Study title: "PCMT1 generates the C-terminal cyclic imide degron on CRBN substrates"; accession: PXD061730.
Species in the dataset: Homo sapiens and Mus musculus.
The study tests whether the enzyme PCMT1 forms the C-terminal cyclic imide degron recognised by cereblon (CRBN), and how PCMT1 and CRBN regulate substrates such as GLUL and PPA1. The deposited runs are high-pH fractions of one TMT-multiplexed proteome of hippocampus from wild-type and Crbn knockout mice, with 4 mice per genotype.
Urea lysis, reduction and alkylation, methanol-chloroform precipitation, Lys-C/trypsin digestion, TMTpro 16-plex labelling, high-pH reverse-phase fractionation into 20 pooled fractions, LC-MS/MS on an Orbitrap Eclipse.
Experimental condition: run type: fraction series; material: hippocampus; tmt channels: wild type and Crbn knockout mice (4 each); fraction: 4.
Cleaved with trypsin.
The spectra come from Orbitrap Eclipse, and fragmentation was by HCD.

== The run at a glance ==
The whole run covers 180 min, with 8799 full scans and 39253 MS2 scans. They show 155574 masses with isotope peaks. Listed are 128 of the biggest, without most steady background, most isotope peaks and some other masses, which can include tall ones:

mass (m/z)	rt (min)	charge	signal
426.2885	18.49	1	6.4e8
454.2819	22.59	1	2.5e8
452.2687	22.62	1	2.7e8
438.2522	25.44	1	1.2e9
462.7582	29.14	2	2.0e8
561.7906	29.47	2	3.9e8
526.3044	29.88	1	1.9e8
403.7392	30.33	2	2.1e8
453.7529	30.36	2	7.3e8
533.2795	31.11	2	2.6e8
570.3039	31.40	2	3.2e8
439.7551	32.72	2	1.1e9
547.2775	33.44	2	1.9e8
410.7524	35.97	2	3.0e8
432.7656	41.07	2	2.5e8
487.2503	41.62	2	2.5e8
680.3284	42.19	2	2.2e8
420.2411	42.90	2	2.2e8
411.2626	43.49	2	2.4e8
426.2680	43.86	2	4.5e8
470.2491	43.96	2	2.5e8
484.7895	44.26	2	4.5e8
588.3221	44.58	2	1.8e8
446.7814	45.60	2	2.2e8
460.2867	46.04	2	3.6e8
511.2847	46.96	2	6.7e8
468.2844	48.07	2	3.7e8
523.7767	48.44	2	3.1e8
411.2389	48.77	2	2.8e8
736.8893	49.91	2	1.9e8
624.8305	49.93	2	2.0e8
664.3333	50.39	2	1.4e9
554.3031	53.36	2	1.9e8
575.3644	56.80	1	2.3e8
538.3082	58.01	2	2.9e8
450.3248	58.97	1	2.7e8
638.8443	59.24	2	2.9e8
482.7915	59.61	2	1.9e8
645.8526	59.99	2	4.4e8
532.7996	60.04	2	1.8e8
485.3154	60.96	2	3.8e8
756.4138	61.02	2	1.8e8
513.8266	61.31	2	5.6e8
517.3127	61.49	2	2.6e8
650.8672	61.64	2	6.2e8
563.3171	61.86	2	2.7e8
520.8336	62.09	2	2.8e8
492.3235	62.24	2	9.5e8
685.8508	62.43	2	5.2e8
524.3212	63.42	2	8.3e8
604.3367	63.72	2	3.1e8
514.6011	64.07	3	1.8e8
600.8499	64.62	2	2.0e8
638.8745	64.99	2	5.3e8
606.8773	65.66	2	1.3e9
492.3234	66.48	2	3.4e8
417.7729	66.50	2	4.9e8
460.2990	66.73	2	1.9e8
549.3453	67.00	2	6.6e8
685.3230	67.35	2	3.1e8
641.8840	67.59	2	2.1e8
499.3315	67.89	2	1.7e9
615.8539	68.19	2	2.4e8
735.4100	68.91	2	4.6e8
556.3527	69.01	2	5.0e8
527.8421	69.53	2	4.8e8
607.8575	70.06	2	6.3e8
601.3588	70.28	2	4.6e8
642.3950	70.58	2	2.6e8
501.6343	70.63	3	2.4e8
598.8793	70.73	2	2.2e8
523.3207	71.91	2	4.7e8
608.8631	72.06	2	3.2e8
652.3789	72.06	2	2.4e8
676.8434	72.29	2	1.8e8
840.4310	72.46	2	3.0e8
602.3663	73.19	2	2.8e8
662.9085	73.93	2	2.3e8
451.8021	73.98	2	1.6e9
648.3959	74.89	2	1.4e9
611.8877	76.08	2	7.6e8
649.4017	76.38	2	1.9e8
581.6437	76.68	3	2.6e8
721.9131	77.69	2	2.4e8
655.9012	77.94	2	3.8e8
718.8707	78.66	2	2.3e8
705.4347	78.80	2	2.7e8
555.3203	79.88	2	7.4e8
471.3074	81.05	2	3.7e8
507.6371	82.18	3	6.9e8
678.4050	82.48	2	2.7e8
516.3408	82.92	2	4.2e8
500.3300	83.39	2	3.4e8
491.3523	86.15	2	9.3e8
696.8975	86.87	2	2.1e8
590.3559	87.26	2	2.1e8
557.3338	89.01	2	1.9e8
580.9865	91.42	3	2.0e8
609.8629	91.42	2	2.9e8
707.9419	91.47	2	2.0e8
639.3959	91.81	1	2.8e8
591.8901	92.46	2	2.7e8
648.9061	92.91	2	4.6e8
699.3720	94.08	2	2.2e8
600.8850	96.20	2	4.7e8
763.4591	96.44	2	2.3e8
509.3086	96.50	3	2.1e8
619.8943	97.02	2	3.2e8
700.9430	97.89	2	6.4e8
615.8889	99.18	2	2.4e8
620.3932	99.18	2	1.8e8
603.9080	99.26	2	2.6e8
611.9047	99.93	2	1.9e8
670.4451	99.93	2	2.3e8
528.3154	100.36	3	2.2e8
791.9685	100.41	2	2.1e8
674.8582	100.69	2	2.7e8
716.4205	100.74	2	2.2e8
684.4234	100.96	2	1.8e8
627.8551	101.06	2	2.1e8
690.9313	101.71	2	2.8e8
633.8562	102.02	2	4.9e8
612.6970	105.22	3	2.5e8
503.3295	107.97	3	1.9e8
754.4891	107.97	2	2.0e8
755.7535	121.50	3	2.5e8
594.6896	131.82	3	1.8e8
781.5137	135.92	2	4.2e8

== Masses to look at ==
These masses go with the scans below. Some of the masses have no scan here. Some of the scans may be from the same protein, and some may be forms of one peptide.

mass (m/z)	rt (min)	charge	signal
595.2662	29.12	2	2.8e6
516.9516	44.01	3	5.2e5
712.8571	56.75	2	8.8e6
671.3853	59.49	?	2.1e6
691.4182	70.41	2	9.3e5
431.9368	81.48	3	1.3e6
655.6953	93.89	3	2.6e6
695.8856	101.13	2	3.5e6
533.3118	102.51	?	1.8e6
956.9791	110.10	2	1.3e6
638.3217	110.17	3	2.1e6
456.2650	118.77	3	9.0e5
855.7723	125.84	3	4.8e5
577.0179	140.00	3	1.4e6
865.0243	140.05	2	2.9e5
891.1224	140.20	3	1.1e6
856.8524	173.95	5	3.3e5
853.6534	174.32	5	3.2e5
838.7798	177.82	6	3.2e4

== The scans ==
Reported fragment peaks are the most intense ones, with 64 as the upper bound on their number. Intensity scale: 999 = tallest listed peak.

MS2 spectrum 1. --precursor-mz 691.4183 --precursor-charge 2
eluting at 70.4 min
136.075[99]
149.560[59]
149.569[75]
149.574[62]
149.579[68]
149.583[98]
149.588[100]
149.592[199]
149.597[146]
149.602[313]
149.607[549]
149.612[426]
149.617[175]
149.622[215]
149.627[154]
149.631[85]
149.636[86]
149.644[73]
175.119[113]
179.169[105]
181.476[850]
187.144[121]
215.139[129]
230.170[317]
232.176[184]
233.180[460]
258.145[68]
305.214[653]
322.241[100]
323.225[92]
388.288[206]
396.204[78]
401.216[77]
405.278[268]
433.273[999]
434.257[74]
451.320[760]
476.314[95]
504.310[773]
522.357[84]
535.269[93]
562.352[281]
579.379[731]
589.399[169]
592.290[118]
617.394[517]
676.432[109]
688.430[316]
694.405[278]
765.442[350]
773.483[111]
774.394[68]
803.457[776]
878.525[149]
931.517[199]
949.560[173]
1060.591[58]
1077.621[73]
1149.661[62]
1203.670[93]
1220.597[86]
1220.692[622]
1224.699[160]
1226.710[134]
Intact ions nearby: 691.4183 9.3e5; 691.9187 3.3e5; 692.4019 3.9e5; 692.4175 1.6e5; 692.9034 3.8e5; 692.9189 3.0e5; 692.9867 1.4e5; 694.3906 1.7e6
Possible peptides:
#1 [+304.2071]-QALADQK[+304.2071] [99%]
Assigned peaks:
mz,ion
451.320,y1+ +K[+304.2071]
579.379,y2+ +Q
694.405,y3+ +D
765.442,y4+ +A
878.525,y5+ +L
949.560,y6+ +A
433.273,b1+ +[+304.2071]-Q
504.310,b2+ +A
617.394,b3+ +L
688.430,b4+ +A
803.457,b5+ +D
931.517,b6+ +Q
562.352,y2-NH3+
405.278,a1+
476.314,a2+
589.399,a3+
305.214,intact tag

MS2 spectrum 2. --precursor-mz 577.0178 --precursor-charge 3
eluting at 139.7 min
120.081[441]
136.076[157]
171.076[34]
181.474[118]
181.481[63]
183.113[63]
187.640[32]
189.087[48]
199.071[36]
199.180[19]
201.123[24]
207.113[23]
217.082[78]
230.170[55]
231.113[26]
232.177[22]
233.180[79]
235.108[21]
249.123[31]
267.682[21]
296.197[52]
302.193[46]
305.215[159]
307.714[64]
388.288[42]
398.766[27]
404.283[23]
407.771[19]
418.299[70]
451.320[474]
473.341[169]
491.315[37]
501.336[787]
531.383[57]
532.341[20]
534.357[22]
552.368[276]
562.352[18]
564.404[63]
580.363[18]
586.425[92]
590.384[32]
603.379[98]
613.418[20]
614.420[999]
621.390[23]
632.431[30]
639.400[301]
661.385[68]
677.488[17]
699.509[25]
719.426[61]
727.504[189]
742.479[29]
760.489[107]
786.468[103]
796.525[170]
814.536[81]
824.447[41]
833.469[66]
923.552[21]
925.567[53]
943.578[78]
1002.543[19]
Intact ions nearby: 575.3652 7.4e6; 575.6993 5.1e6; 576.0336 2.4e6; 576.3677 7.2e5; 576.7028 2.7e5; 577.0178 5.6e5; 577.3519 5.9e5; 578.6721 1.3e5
Possible peptides:
#1 [+304.2071]-PVLLSEFSTK[+304.2071] [99%]
Assigned peaks:
mz,ion
451.320,y1+ +K[+304.2071]
552.368,y2+ +T
639.400,y3+ +S
786.468,y4+ +F
1002.543,y6+ +SE
501.336,b2+ +[+304.2071]-PV
614.420,b3+ +L
727.504,b4+ +L
814.536,b5+ +S
943.578,b6+ +E
534.357,y2-H2O+
267.682,y2-H2O++
621.390,y3-H2O+
796.525,b5-H2O+
925.567,b6-H2O+
473.341,a2+
586.425,a3+
699.509,a4+
171.076,int. ST-H2O
183.113,int. LS-H2O
189.087,int. ST
199.071,int. SE-H2O
201.123,int. LS
207.113,int. FS-CO
217.082,int. SE
235.108,int. FS
120.081,imm. F
305.215,intact tag

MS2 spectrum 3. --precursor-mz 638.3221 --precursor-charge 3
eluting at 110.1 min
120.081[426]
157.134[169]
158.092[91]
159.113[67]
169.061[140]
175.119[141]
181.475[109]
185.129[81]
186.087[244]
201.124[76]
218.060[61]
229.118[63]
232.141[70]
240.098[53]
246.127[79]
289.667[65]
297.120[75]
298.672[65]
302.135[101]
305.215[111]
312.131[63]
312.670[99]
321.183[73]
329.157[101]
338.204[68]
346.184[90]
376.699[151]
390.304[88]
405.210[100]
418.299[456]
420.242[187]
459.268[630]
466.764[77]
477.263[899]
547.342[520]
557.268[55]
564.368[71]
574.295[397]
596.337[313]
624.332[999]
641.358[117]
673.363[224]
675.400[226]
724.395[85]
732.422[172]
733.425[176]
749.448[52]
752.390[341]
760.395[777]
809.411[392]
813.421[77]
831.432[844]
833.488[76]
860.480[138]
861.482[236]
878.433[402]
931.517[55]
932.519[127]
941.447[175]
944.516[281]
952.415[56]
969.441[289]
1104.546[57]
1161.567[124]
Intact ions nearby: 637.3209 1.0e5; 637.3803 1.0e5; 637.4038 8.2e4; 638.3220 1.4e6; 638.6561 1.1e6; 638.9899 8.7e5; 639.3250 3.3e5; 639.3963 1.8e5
Possible peptides:
#1 [+304.2071]-DGFQGC[+57.0215]LASVDLNGR [99%]
Assigned peaks:
mz,ion
175.119,y1+ +R
232.141,y2+ +G
346.184,y3+ +N
459.268,y4+ +L
574.295,y5+ +D
673.363,y6+ +V
760.395,y7+ +S
831.432,y8+ +A
944.516,y9+ +L
1104.546,y10+ +C[+57.0215]
1161.567,y11+ +G
420.242,b1+ +[+304.2071]-D
477.263,b2+ +G
624.332,b3+ +F
752.390,b4+ +Q
809.411,b5+ +G
969.441,b6+ +C[+57.0215]
158.092,y1-NH3+
329.157,y3-NH3+
557.268,y5-NH3+
813.421,y8-H2O+
952.415,b6-NH3+
596.337,a3+
724.395,a4+
941.447,a6+
157.134,int. LA-CO
185.129,int. LA
186.087,int. QG
201.124,int. DL-CO
218.060,int. GC[+57.0215]
229.118,int. DL
302.135,int. SVD
120.081,imm. F
305.215,intact tag

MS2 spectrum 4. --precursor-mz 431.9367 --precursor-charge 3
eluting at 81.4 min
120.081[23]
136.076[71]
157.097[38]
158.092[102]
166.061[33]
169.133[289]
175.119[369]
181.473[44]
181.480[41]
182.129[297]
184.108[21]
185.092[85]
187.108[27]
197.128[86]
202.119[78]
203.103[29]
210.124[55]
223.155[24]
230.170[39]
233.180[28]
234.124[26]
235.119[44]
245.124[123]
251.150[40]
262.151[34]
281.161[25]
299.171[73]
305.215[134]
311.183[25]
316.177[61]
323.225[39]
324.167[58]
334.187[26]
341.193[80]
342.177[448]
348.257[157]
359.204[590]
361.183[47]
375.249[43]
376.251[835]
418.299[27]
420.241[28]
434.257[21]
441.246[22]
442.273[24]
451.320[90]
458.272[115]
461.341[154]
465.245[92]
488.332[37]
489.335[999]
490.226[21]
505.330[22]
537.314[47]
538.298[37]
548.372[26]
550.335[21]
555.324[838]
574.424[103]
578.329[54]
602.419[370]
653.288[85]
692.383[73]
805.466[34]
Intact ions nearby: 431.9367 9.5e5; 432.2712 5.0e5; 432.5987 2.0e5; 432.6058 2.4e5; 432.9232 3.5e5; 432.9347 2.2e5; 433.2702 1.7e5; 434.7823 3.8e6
Possible peptides:
#1 [+304.2071]-ALLHPVPSR [99%]
Assigned peaks:
mz,ion
175.119,y1+ +R
262.151,y2+ +S
359.204,y3+ +P
458.272,y4+ +V
555.324,y5+ +P
692.383,y6+ +H
805.466,y7+ +L
376.251,b1+ +[+304.2071]-A
489.335,b2+ +L
602.419,b3+ +L
158.092,y1-NH3+
245.124,y2-NH3+
341.193,y3-H2O+
342.177,y3-NH3+
441.246,y4-NH3+
537.314,y5-H2O+
538.298,y5-NH3+
348.257,a1+
461.341,a2+
574.424,a3+
157.097,int. PS-CO
169.133,int. PV-CO
185.092,int. PS
197.128,int. PV
223.155,int. LH-CO
235.119,int. HP
251.150,int. LH
334.187,int. HPV
305.215,intact tag

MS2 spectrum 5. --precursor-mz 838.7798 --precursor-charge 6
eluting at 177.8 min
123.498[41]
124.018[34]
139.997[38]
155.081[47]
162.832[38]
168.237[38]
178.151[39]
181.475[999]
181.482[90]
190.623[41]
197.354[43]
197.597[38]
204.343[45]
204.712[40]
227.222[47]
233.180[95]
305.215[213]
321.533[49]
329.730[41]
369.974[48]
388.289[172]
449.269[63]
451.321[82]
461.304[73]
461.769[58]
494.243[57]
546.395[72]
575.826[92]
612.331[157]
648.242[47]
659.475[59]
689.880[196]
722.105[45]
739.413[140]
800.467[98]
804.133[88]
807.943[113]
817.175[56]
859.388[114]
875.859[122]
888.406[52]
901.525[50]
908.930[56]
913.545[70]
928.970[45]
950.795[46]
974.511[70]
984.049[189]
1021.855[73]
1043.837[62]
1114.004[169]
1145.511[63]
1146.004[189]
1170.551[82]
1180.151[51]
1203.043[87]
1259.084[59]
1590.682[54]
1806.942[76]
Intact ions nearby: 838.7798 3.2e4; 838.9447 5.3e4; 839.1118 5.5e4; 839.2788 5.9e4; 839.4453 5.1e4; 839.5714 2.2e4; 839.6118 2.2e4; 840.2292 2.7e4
Possible peptides:
#1 [+304.2071]-GSYM[+15.9949]EVEDNRSQVETEDLILK[+304.2071]PGVVHVIDIDRGEEK[+304.2071] [90%]
Assigned peaks:
mz,ion
451.321,y1+ +K[+304.2071]
461.769,y5++
575.826,y7++ +ID
689.880,y9++ +ID
739.413,y10++ +V
807.943,y11++ +H
984.049,y15++
800.467,y16+++ +K[+304.2071]
875.859,y18+++ +IL
913.545,y19+++ +L
449.269,b2+ +[+304.2071]-GS
612.331,b3+ +Y
888.406,b5+ +M[+15.9949]E
1145.511,b17++
659.475,int. ILK[+304.2071]
305.215,intact tag

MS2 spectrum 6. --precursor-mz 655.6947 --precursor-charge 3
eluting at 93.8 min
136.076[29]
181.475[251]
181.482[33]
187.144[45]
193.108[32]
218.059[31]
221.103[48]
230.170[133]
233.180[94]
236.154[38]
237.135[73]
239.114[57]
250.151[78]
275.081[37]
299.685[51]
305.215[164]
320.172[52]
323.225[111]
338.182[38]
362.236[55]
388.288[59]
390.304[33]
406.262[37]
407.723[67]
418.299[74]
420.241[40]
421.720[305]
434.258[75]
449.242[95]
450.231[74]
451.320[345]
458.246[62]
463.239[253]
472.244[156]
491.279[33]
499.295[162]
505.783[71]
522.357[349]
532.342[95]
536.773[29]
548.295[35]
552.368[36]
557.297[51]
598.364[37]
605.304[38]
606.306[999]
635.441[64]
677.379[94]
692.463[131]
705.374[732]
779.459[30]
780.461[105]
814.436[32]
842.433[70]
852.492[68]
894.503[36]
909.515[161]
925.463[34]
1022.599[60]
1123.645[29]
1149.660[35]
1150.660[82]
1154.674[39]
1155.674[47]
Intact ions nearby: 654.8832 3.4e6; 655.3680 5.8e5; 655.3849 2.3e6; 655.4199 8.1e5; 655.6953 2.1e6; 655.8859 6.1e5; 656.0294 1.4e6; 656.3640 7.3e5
Possible peptides:
#1 [+304.2071]-EGDVHTLGC[+57.0215]GIAK[+304.2071] [99%]
Assigned peaks:
mz,ion
451.320,y1+ +K[+304.2071]
522.357,y2+ +A
635.441,y3+ +I
692.463,y4+ +G
852.492,y5+ +C[+57.0215]
909.515,y6+ +G
1022.599,y7+ +L
1123.645,y8+ +T
434.258,b1+ +[+304.2071]-E
491.279,b2+ +G
606.306,b3+ +D
705.374,b4+ +V
842.433,b5+ +H
421.720,b5++
472.244,b6++ +T
557.297,b8++ +LG
925.463,b6-H2O+
463.239,b6-H2O++
548.295,b8-H2O++
406.262,a1+
677.379,a4+
814.436,a5+
218.059,int. GC[+57.0215]
221.103,int. HT-H2O
237.135,int. VH
239.114,int. HT
275.081,int. GC[+57.0215]G
320.172,int. VHT-H2O
338.182,int. VHT
305.215,intact tag

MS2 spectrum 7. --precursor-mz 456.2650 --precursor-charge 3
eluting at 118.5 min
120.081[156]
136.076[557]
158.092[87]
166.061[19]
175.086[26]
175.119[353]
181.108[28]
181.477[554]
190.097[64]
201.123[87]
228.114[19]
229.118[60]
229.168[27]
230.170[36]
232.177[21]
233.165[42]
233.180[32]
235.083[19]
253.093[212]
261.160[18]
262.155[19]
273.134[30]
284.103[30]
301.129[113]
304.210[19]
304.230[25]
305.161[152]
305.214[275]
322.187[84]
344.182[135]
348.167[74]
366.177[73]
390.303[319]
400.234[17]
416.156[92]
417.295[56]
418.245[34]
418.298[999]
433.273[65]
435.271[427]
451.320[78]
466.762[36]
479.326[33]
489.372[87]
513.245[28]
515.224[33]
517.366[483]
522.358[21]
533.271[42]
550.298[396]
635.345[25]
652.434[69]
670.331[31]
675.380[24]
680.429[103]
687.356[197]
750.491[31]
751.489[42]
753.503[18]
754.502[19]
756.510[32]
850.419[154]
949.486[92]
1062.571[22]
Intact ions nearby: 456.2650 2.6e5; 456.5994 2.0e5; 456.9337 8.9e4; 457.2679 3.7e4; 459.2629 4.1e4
Possible peptides:
#1 [+304.2071]-LVYHDLFR [99%]
Assigned peaks:
mz,ion
175.119,y1+ +R
322.187,y2+ +F
435.271,y3+ +L
550.298,y4+ +D
687.356,y5+ +H
344.182,y5++
850.419,y6+ +Y
949.486,y7+ +V
418.298,b1+ +[+304.2071]-L
517.366,b2+ +V
680.429,b3+ +Y
466.762,b5++ +HD
158.092,y1-NH3+
305.161,y2-NH3+
418.245,y3-NH3+
533.271,y4-NH3+
670.331,y5-NH3+
390.303,a1+
489.372,a2+
652.434,a3+
201.123,int. DL-CO
229.118,int. DL
233.165,int. LF-CO
253.093,int. HD
261.160,int. LF
273.134,int. YH-CO
301.129,int. YH
366.177,int. HDL
416.156,int. YHD
513.245,int. HDLF
515.224,int. VYHD
120.081,imm. F
136.076,imm. Y
305.214,intact tag

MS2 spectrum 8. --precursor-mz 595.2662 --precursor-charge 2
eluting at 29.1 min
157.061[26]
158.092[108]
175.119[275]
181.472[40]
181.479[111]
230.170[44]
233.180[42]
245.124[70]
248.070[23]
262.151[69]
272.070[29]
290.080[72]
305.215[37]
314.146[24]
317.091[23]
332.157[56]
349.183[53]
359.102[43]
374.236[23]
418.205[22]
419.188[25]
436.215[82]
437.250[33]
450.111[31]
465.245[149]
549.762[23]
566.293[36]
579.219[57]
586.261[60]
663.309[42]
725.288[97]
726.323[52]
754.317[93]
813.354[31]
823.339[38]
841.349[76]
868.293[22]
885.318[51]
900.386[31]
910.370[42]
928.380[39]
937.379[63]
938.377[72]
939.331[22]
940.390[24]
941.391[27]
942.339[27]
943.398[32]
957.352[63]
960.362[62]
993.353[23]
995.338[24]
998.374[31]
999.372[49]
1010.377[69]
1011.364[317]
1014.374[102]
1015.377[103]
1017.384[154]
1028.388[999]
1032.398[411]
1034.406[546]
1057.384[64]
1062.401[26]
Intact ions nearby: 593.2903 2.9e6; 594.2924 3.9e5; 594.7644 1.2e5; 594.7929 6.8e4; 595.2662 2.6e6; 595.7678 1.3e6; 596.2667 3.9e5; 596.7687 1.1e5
Possible peptides:
#1 [+304.2071]-C[+57.0215]EC[+57.0215]SSSR [99%]
Assigned peaks:
mz,ion
175.119,y1+ +R
262.151,y2+ +S
349.183,y3+ +S
436.215,y4+ +S
725.288,y6+ +EC[+57.0215]
465.245,b1+ +[+304.2071]-C[+57.0215]
754.317,b3+ +EC[+57.0215]
841.349,b4+ +S
928.380,b5+ +S
158.092,y1-NH3+
245.124,y2-NH3+
332.157,y3-NH3+
418.205,y4-H2O+
419.188,y4-NH3+
579.219,y5-NH3+
823.339,b4-H2O+
910.370,b5-H2O+
437.250,a1+
566.293,a2+
726.323,a3+
813.354,a4+
900.386,a5+
586.261,parent-H2O++
305.215,intact tag

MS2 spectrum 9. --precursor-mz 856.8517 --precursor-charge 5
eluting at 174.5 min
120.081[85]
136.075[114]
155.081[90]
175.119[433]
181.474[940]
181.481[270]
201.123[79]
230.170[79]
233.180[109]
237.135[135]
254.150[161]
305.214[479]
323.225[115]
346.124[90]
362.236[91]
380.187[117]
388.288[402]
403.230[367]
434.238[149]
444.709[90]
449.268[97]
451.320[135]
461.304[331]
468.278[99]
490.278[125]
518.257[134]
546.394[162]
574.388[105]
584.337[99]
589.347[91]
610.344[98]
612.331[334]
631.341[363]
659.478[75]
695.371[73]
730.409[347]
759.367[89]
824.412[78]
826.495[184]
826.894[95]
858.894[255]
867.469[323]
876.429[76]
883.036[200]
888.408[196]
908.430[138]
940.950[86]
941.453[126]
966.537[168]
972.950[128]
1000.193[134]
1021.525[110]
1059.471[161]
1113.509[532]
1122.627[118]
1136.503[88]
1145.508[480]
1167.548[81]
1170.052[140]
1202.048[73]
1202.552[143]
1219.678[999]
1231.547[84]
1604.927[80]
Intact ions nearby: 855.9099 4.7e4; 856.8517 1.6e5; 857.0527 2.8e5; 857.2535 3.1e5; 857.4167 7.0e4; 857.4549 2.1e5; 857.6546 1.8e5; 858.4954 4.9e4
Compared with scan 5, this peptide measures about 747.41 Da lighter. The peaks in common include that scan's b2+, b3+, b5+ and b17++. Shifted by that mass, divided by the ion's charge: that scan's y11++ to 434.238 (y7++ here), y15++ to 610.344 (y11++ here).
Possible peptides:
#1 [+304.2071]-GSYM[+15.9949]EVEDNRSQVETEDLILK[+304.2071]PGVVHVIDIDR [99%]
Assigned peaks:
mz,ion
175.119,y1+ +R
403.230,y3+ +ID
518.257,y4+ +D
631.341,y5+ +I
730.409,y6+ +V
867.469,y7+ +H
434.238,y7++
966.537,y8+ +V
1122.627,y10+ +GV
1219.678,y11+ +P
610.344,y11++
826.495,y12++ +K[+304.2071]
883.036,y13++ +L
362.236,b1+ +[+304.2071]-G
449.268,b2+ +S
612.331,b3+ +Y
759.367,b4+ +M[+15.9949]
888.408,b5+ +E
1231.547,b8+ +VED
858.894,b12++
908.430,b13++ +V
972.950,b14++ +E
1145.508,b17++ +TED
1202.048,b18++ +L
695.371,b4-CH4SO+
824.412,b5-CH4SO+
1167.548,b8-CH4SO+
1136.503,b17-H2O++
584.337,a3+
155.081,int. PG
237.135,int. VH
254.150,int. PGV
346.124,int. TED
490.278,int. PGVVH
546.394,int. LK[+304.2071]
589.347,int. PGVVHV
659.478,int. ILK[+304.2071]
136.075,imm. Y
305.214,intact tag
1202.552,b18++ M+1

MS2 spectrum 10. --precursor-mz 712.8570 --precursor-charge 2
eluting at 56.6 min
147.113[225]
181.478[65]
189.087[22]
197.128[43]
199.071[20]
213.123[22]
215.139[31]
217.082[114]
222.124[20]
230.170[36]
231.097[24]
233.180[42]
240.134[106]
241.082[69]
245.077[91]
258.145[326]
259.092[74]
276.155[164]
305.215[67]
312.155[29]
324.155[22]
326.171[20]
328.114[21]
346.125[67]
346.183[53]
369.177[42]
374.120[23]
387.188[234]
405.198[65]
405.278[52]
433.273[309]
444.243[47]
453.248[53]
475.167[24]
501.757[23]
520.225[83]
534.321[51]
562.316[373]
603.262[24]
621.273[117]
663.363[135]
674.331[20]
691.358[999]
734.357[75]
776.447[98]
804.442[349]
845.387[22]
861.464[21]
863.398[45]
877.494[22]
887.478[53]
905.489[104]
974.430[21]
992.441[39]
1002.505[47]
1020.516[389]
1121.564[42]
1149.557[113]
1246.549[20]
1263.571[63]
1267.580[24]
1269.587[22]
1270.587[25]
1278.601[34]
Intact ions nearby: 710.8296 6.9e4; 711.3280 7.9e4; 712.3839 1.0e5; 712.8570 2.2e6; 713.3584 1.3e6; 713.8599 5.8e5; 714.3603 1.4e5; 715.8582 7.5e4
Possible peptides:
#1 [+304.2071]-QEELESTEVG [99%]
Assigned peaks:
mz,ion
405.198,y4+
621.273,y6+ +ES
734.357,y7+ +L
863.398,y8+ +E
992.441,y9+ +E
433.273,b1+ +[+304.2071]-Q
562.316,b2+ +E
691.358,b3+ +E
804.442,b4+ +L
1020.516,b6+ +ES
1121.564,b7+ +T
387.188,y4-H2O+
603.262,y6-H2O+
845.387,y8-H2O+
974.430,y9-H2O+
674.331,b3-NH3+
1002.505,b6-H2O+
405.278,a1+
534.321,a2+
663.363,a3+
776.447,a4+
189.087,int. ST
199.071,int. ES-H2O
217.082,int. ES
231.097,int. TE
241.082,int. EE-H2O
259.092,int. EE
305.215,intact tag

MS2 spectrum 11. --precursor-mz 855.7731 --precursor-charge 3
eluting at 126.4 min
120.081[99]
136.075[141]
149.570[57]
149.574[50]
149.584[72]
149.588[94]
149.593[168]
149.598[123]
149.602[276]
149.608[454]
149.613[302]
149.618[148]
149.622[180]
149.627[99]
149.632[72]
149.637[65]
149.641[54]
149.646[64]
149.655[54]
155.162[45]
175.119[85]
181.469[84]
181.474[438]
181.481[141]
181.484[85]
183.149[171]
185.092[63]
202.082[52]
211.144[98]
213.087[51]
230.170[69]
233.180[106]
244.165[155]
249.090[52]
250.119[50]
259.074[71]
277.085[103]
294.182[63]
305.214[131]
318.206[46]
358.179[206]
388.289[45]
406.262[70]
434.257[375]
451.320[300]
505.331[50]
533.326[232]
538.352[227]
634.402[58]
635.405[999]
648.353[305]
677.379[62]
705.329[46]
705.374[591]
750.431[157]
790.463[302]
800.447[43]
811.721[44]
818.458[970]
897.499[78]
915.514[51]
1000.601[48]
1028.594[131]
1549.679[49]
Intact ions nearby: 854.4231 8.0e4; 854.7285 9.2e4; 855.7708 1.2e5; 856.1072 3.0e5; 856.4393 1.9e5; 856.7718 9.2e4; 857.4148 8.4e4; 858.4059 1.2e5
Possible peptides:
#1 [+304.2071]-EVN[+0.9840]GLPIM[+15.9949]ESNYFDPSK[+304.2071] [99%]
Assigned peaks:
mz,ion
451.320,y1+ +K[+304.2071]
538.352,y2+ +S
635.405,y3+ +P
318.206,y3++
750.431,y4+ +D
897.499,y5+ +F
434.257,b1+ +[+304.2071]-E
533.326,b2+ +V
648.353,b3+ +N[+0.9840]
705.374,b4+ +G
818.458,b5+ +L
915.514,b6+ +P
1028.594,b7+ +I
800.447,b5-H2O+
406.262,a1+
505.331,a2+
677.379,a4+
790.463,a5+
1000.601,a7+
183.149,int. LP-CO
185.092,int. PS
202.082,int. SN
211.144,int. LP
213.087,int. DP
249.090,int. M[+15.9949]E-CO
259.074,int. M[+15.9949]E-H2O
277.085,int. M[+15.9949]E
358.179,int. PIM[+15.9949]
120.081,imm. F
136.075,imm. Y
305.214,intact tag

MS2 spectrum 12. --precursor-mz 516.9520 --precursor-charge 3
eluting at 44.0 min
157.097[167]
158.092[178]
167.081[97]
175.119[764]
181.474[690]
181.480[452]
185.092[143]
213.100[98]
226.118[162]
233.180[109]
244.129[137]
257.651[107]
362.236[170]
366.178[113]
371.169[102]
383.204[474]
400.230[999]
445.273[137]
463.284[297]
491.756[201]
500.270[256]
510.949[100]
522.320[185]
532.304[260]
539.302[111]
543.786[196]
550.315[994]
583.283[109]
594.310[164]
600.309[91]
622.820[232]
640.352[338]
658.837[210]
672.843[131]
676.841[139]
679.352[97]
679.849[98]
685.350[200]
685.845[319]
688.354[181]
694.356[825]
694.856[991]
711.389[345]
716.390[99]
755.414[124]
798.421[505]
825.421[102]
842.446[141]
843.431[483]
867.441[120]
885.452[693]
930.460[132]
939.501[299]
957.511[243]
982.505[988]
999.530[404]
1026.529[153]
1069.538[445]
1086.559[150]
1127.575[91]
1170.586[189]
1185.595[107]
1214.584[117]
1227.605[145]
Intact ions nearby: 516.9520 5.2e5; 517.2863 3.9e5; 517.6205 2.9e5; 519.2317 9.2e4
Possible peptides:
#1 [+304.2071]-GTSPSSATRPQR [90%]
Assigned peaks:
mz,ion
175.119,y1+ +R
400.230,y3+ +PQ
999.530,y9+
500.270,y9++
1086.559,y10+ +S
543.786,y10++
594.310,y11++ +T
362.236,b1+ +[+304.2071]-G
463.284,b2+ +T
550.315,b3+ +S
158.092,y1-NH3+
383.204,y3-NH3+
539.302,y4-NH3+
640.352,y5-NH3+
711.389,y6-NH3+
798.421,y7-NH3+
885.452,y8-NH3+
982.505,y9-NH3+
491.756,y9-NH3++
1069.538,y10-NH3+
1170.586,y11-NH3+
445.273,b2-H2O+
532.304,b3-H2O+
716.390,b5-H2O+
679.352,b11-NH3++
522.320,a3+
510.949,parent-H2O+++
157.097,int. SP-CO
167.081,int. SP-H2O
185.092,int. SP
226.118,int. PQ
600.309,int. PSSATR
679.849,b11-NH3++ M+1

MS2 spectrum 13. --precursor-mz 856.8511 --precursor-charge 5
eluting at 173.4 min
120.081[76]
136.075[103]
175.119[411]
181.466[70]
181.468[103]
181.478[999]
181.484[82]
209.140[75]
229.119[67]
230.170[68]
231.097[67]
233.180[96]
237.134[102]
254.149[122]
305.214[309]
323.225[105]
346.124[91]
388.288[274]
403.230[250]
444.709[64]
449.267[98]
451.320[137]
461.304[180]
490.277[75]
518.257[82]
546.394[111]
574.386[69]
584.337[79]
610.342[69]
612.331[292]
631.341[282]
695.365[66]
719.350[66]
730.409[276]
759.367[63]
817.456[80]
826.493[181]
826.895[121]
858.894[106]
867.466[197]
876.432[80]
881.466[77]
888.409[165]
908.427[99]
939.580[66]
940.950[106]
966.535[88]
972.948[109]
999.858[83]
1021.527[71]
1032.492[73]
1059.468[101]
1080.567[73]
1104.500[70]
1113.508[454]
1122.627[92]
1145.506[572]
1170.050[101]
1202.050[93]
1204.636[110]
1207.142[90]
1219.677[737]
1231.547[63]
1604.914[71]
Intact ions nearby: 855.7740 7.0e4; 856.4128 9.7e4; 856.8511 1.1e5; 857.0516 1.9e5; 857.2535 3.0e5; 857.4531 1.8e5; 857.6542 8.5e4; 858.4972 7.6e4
Same precursor as scan 9. The peaks in common include scan 9's y5+, y6+, y7+, y8+, y10+, y11+, y11++ and y12++.
Possible peptides:
#1 [+304.2071]-GSYM[+15.9949]EVEDNRSQVETEDLILK[+304.2071]PGVVHVIDIDR [99%]
Assigned peaks:
mz,ion
175.119,y1+ +R
403.230,y3+ +ID
518.257,y4+ +D
631.341,y5+ +I
730.409,y6+ +V
867.466,y7+ +H
966.535,y8+ +V
1122.627,y10+ +GV
1219.677,y11+ +P
610.342,y11++
826.493,y12++ +K[+304.2071]
939.580,y14++ +IL
449.267,b2+ +[+304.2071]-GS
612.331,b3+ +Y
759.367,b4+ +M[+15.9949]
888.409,b5+ +E
1231.547,b8+ +VED
858.894,b12++
908.427,b13++ +V
972.948,b14++ +E
1145.506,b17++ +TED
1202.050,b18++ +L
695.365,b4-CH4SO+
584.337,a3+
209.140,int. VH-CO
229.119,int. EV
231.097,int. ET
237.134,int. VH
254.149,int. PGV
346.124,int. TED
490.277,int. PGVVH
546.394,int. LK[+304.2071]
136.075,imm. Y
305.214,intact tag

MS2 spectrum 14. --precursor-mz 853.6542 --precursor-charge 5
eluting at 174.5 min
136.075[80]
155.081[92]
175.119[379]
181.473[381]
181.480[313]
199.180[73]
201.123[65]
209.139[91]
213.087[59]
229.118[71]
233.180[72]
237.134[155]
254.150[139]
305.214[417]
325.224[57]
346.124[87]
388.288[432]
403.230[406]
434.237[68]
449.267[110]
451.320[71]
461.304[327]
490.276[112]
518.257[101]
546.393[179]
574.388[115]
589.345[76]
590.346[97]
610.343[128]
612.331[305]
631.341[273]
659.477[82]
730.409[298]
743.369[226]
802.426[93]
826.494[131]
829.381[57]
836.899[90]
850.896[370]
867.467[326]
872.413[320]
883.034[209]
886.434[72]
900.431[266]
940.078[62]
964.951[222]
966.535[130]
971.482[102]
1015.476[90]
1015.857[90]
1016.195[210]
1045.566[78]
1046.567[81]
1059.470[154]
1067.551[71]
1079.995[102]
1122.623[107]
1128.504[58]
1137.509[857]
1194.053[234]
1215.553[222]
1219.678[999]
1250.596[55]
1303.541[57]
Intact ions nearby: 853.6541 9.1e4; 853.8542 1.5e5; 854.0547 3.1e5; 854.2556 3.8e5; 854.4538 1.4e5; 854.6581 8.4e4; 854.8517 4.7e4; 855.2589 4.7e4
Relative to scan 13, this peptide measures about 15.98 Da lighter. The peaks in common include that scan's y5+, y6+, y7+, y8+, y10+, y11+, y11++ and y12++. Moved by the same mass, divided by the ion's charge: that scan's b4+ to 743.369, b5+ to 872.413, b8+ to 1215.553, b12++ to 850.896, b13++ to 900.431.
Possible peptides:
#1 [+304.2071]-GSYMEVEDNRSQVETEDLILK[+304.2071]PGVVHVIDIDR [99%]
Assigned peaks:
mz,ion
175.119,y1+ +R
403.230,y3+ +ID
518.257,y4+ +D
631.341,y5+ +I
730.409,y6+ +V
867.467,y7+ +H
434.237,y7++
966.535,y8+ +V
1122.623,y10+ +GV
1219.678,y11+ +P
610.343,y11++
826.494,y12++ +K[+304.2071]
883.034,y13++ +L
449.267,b2+ +[+304.2071]-GS
612.331,b3+ +Y
743.369,b4+ +M
872.413,b5+ +E
971.482,b6+ +V
1215.553,b8+ +ED
850.896,b12++
900.431,b13++ +V
964.951,b14++ +E
1015.476,b15++ +T
1079.995,b16++ +E
1137.509,b17++ +D
1194.053,b18++ +L
1250.596,b19++ +I
1015.857,b21+++ +LK[+304.2071]
1128.504,b17-H2O++
155.081,int. PG
201.123,int. EV-CO
209.139,int. VH-CO
229.118,int. EV
237.134,int. VH
254.150,int. PGV
346.124,int. TED
490.276,int. PGVVH
546.393,int. LK[+304.2071]
589.345,int. PGVVHV
659.477,int. ILK[+304.2071]
136.075,imm. Y
305.214,intact tag
1016.195,b21+++ M+1

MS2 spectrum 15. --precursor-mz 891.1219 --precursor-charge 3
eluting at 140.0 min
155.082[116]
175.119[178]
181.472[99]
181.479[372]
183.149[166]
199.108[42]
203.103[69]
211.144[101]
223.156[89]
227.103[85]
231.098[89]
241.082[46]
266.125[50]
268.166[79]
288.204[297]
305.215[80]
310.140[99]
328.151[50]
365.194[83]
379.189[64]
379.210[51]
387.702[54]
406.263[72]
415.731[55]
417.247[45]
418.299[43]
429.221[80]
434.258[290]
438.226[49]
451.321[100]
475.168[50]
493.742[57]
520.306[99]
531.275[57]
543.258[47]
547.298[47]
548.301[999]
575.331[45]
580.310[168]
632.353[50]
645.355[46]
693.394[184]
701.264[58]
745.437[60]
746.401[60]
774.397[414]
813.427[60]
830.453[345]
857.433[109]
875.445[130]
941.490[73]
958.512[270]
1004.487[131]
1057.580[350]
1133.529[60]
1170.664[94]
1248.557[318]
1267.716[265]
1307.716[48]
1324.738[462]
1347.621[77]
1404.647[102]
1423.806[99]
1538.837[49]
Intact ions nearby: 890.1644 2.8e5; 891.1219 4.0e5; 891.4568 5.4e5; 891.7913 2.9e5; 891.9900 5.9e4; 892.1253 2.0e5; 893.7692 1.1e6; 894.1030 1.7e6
Possible peptides:
#1 [+304.2071]-ENPETEEDVGPIVQHIYELR [99%]
Assigned peaks:
mz,ion
175.119,y1+ +R
288.204,y2+ +L
417.247,y3+ +E
580.310,y4+ +Y
693.394,y5+ +I
830.453,y6+ +H
415.731,y6++
958.512,y7+ +Q
1057.580,y8+ +V
1170.664,y9+ +I
1267.716,y10+ +P
1324.738,y11+ +G
1423.806,y12+ +V
1538.837,y13+ +D
434.258,b1+ +[+304.2071]-E
548.301,b2+ +N
645.355,b3+ +P
774.397,b4+ +E
875.445,b5+ +T
1004.487,b6+ +E
1133.529,b7+ +E
1248.557,b8+ +D
1347.621,b9+ +V
1404.647,b10+ +G
813.427,y6-NH3+
941.490,y7-NH3+
1307.716,y11-NH3+
531.275,b2-NH3+
857.433,b5-H2O+
406.263,a1+
520.306,a2+
746.401,a4+
155.082,int. GP
183.149,int. PI-CO
199.108,int. PE-CO
203.103,int. ET-CO
211.144,int. PI
227.103,int. PE
231.098,int. ET
266.125,int. QH
268.166,int. GPI
310.140,int. PET-H2O
328.151,int. PET
365.194,int. VQH
379.210,int. QHI
475.168,int. TEED
543.258,int. HIYE
575.331,int. PIVQH
701.264,int. PETEED
305.215,intact tag

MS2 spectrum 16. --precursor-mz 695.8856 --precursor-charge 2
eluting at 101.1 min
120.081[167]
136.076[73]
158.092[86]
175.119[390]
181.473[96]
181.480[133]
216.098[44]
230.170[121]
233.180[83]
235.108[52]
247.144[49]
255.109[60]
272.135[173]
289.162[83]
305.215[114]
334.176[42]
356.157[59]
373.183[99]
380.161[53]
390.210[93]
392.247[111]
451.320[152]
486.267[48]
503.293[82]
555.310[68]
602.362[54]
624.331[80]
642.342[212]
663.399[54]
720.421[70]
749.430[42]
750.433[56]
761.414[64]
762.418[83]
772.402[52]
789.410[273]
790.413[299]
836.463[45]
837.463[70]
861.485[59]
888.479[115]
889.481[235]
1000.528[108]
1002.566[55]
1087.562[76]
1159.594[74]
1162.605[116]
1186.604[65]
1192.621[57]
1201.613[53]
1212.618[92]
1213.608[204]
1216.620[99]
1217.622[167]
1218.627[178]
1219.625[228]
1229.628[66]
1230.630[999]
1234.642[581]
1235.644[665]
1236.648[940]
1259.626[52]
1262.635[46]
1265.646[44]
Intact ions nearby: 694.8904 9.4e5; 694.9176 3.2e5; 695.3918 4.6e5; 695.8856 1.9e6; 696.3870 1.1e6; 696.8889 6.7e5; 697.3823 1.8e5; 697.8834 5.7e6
Possible peptides:
#1 [+304.2071]-SYSFVLTNR [99%]
Assigned peaks:
mz,ion
175.119,y1+ +R
289.162,y2+ +N
390.210,y3+ +T
503.293,y4+ +L
602.362,y5+ +V
749.430,y6+ +F
836.463,y7+ +S
392.247,b1+ +[+304.2071]-S
555.310,b2+ +Y
642.342,b3+ +S
789.410,b4+ +F
888.479,b5+ +V
158.092,y1-NH3+
272.135,y2-NH3+
373.183,y3-NH3+
486.267,y4-NH3+
624.331,b3-H2O+
761.414,a4+
334.176,int. SFV
120.081,imm. F
136.076,imm. Y
305.215,intact tag

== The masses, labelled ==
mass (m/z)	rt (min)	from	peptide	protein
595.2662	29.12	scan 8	[+304.2071]-C[+57.0215]EC[+57.0215]SSSR	Itgav
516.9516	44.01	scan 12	[+304.2071]-GTSPSSATRPQR	Nup93
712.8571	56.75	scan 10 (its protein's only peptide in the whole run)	[+304.2071]-QEELESTEVG	EHD2 (rests on one peptide)
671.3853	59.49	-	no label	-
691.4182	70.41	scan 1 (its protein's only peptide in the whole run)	[+304.2071]-QALADQK[+304.2071]	Dhx8 (rests on one peptide)
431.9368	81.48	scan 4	[+304.2071]-ALLHPVPSR	Elp5
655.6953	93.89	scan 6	[+304.2071]-EGDVHTLGC[+57.0215]GIAK[+304.2071]	Itgav
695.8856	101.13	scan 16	[+304.2071]-SYSFVLTNR	Ptprd
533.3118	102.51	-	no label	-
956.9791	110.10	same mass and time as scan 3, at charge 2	[+304.2071]-DGFQGC[+57.0215]LASVDLNGR	Nrxn2 (or a close relative)
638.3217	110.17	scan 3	[+304.2071]-DGFQGC[+57.0215]LASVDLNGR	Nrxn2 (or a close relative)
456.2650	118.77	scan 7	[+304.2071]-LVYHDLFR	Elp5
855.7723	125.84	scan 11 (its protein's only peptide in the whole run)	[+304.2071]-EVN[+0.9840]GLPIM[+15.9949]ESNYFDPSK[+304.2071]	Ndufb11 (rests on one peptide)
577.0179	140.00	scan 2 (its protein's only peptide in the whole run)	[+304.2071]-PVLLSEFSTK[+304.2071]	Ppp1r16b (rests on one peptide)
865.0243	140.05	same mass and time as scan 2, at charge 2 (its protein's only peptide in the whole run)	[+304.2071]-PVLLSEFSTK[+304.2071]	Ppp1r16b (rests on one peptide)
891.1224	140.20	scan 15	[+304.2071]-ENPETEEDVGPIVQHIYELR	Itgav
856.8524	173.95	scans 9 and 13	[+304.2071]-GSYM[+15.9949]EVEDNRSQVETEDLILK[+304.2071]PGVVHVIDIDR	Aqp4
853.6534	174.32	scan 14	[+304.2071]-GSYMEVEDNRSQVETEDLILK[+304.2071]PGVVHVIDIDR	Aqp4
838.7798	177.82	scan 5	[+304.2071]-GSYM[+15.9949]EVEDNRSQVETEDLILK[+304.2071]PGVVHVIDIDRGEEK[+304.2071]	Aqp4

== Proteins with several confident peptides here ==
- Scans 4 and 7: 2 peptides of Elongator complex protein 5 (Elp5, Q99L85). These scans cover residues 64-71 and 266-274 of its 300 residues.
- Scans 5, 9, 13 and 14: 2 peptides of Aquaporin-4 (Aqp4, P55088). These scans cover residues 275-310 of its 323 residues.
- Scans 6, 8 and 15: 3 peptides of Integrin alpha-V (Itgav, P43406). These scans cover residues 89-95, 794-813 and 892-904 of its 1044 residues.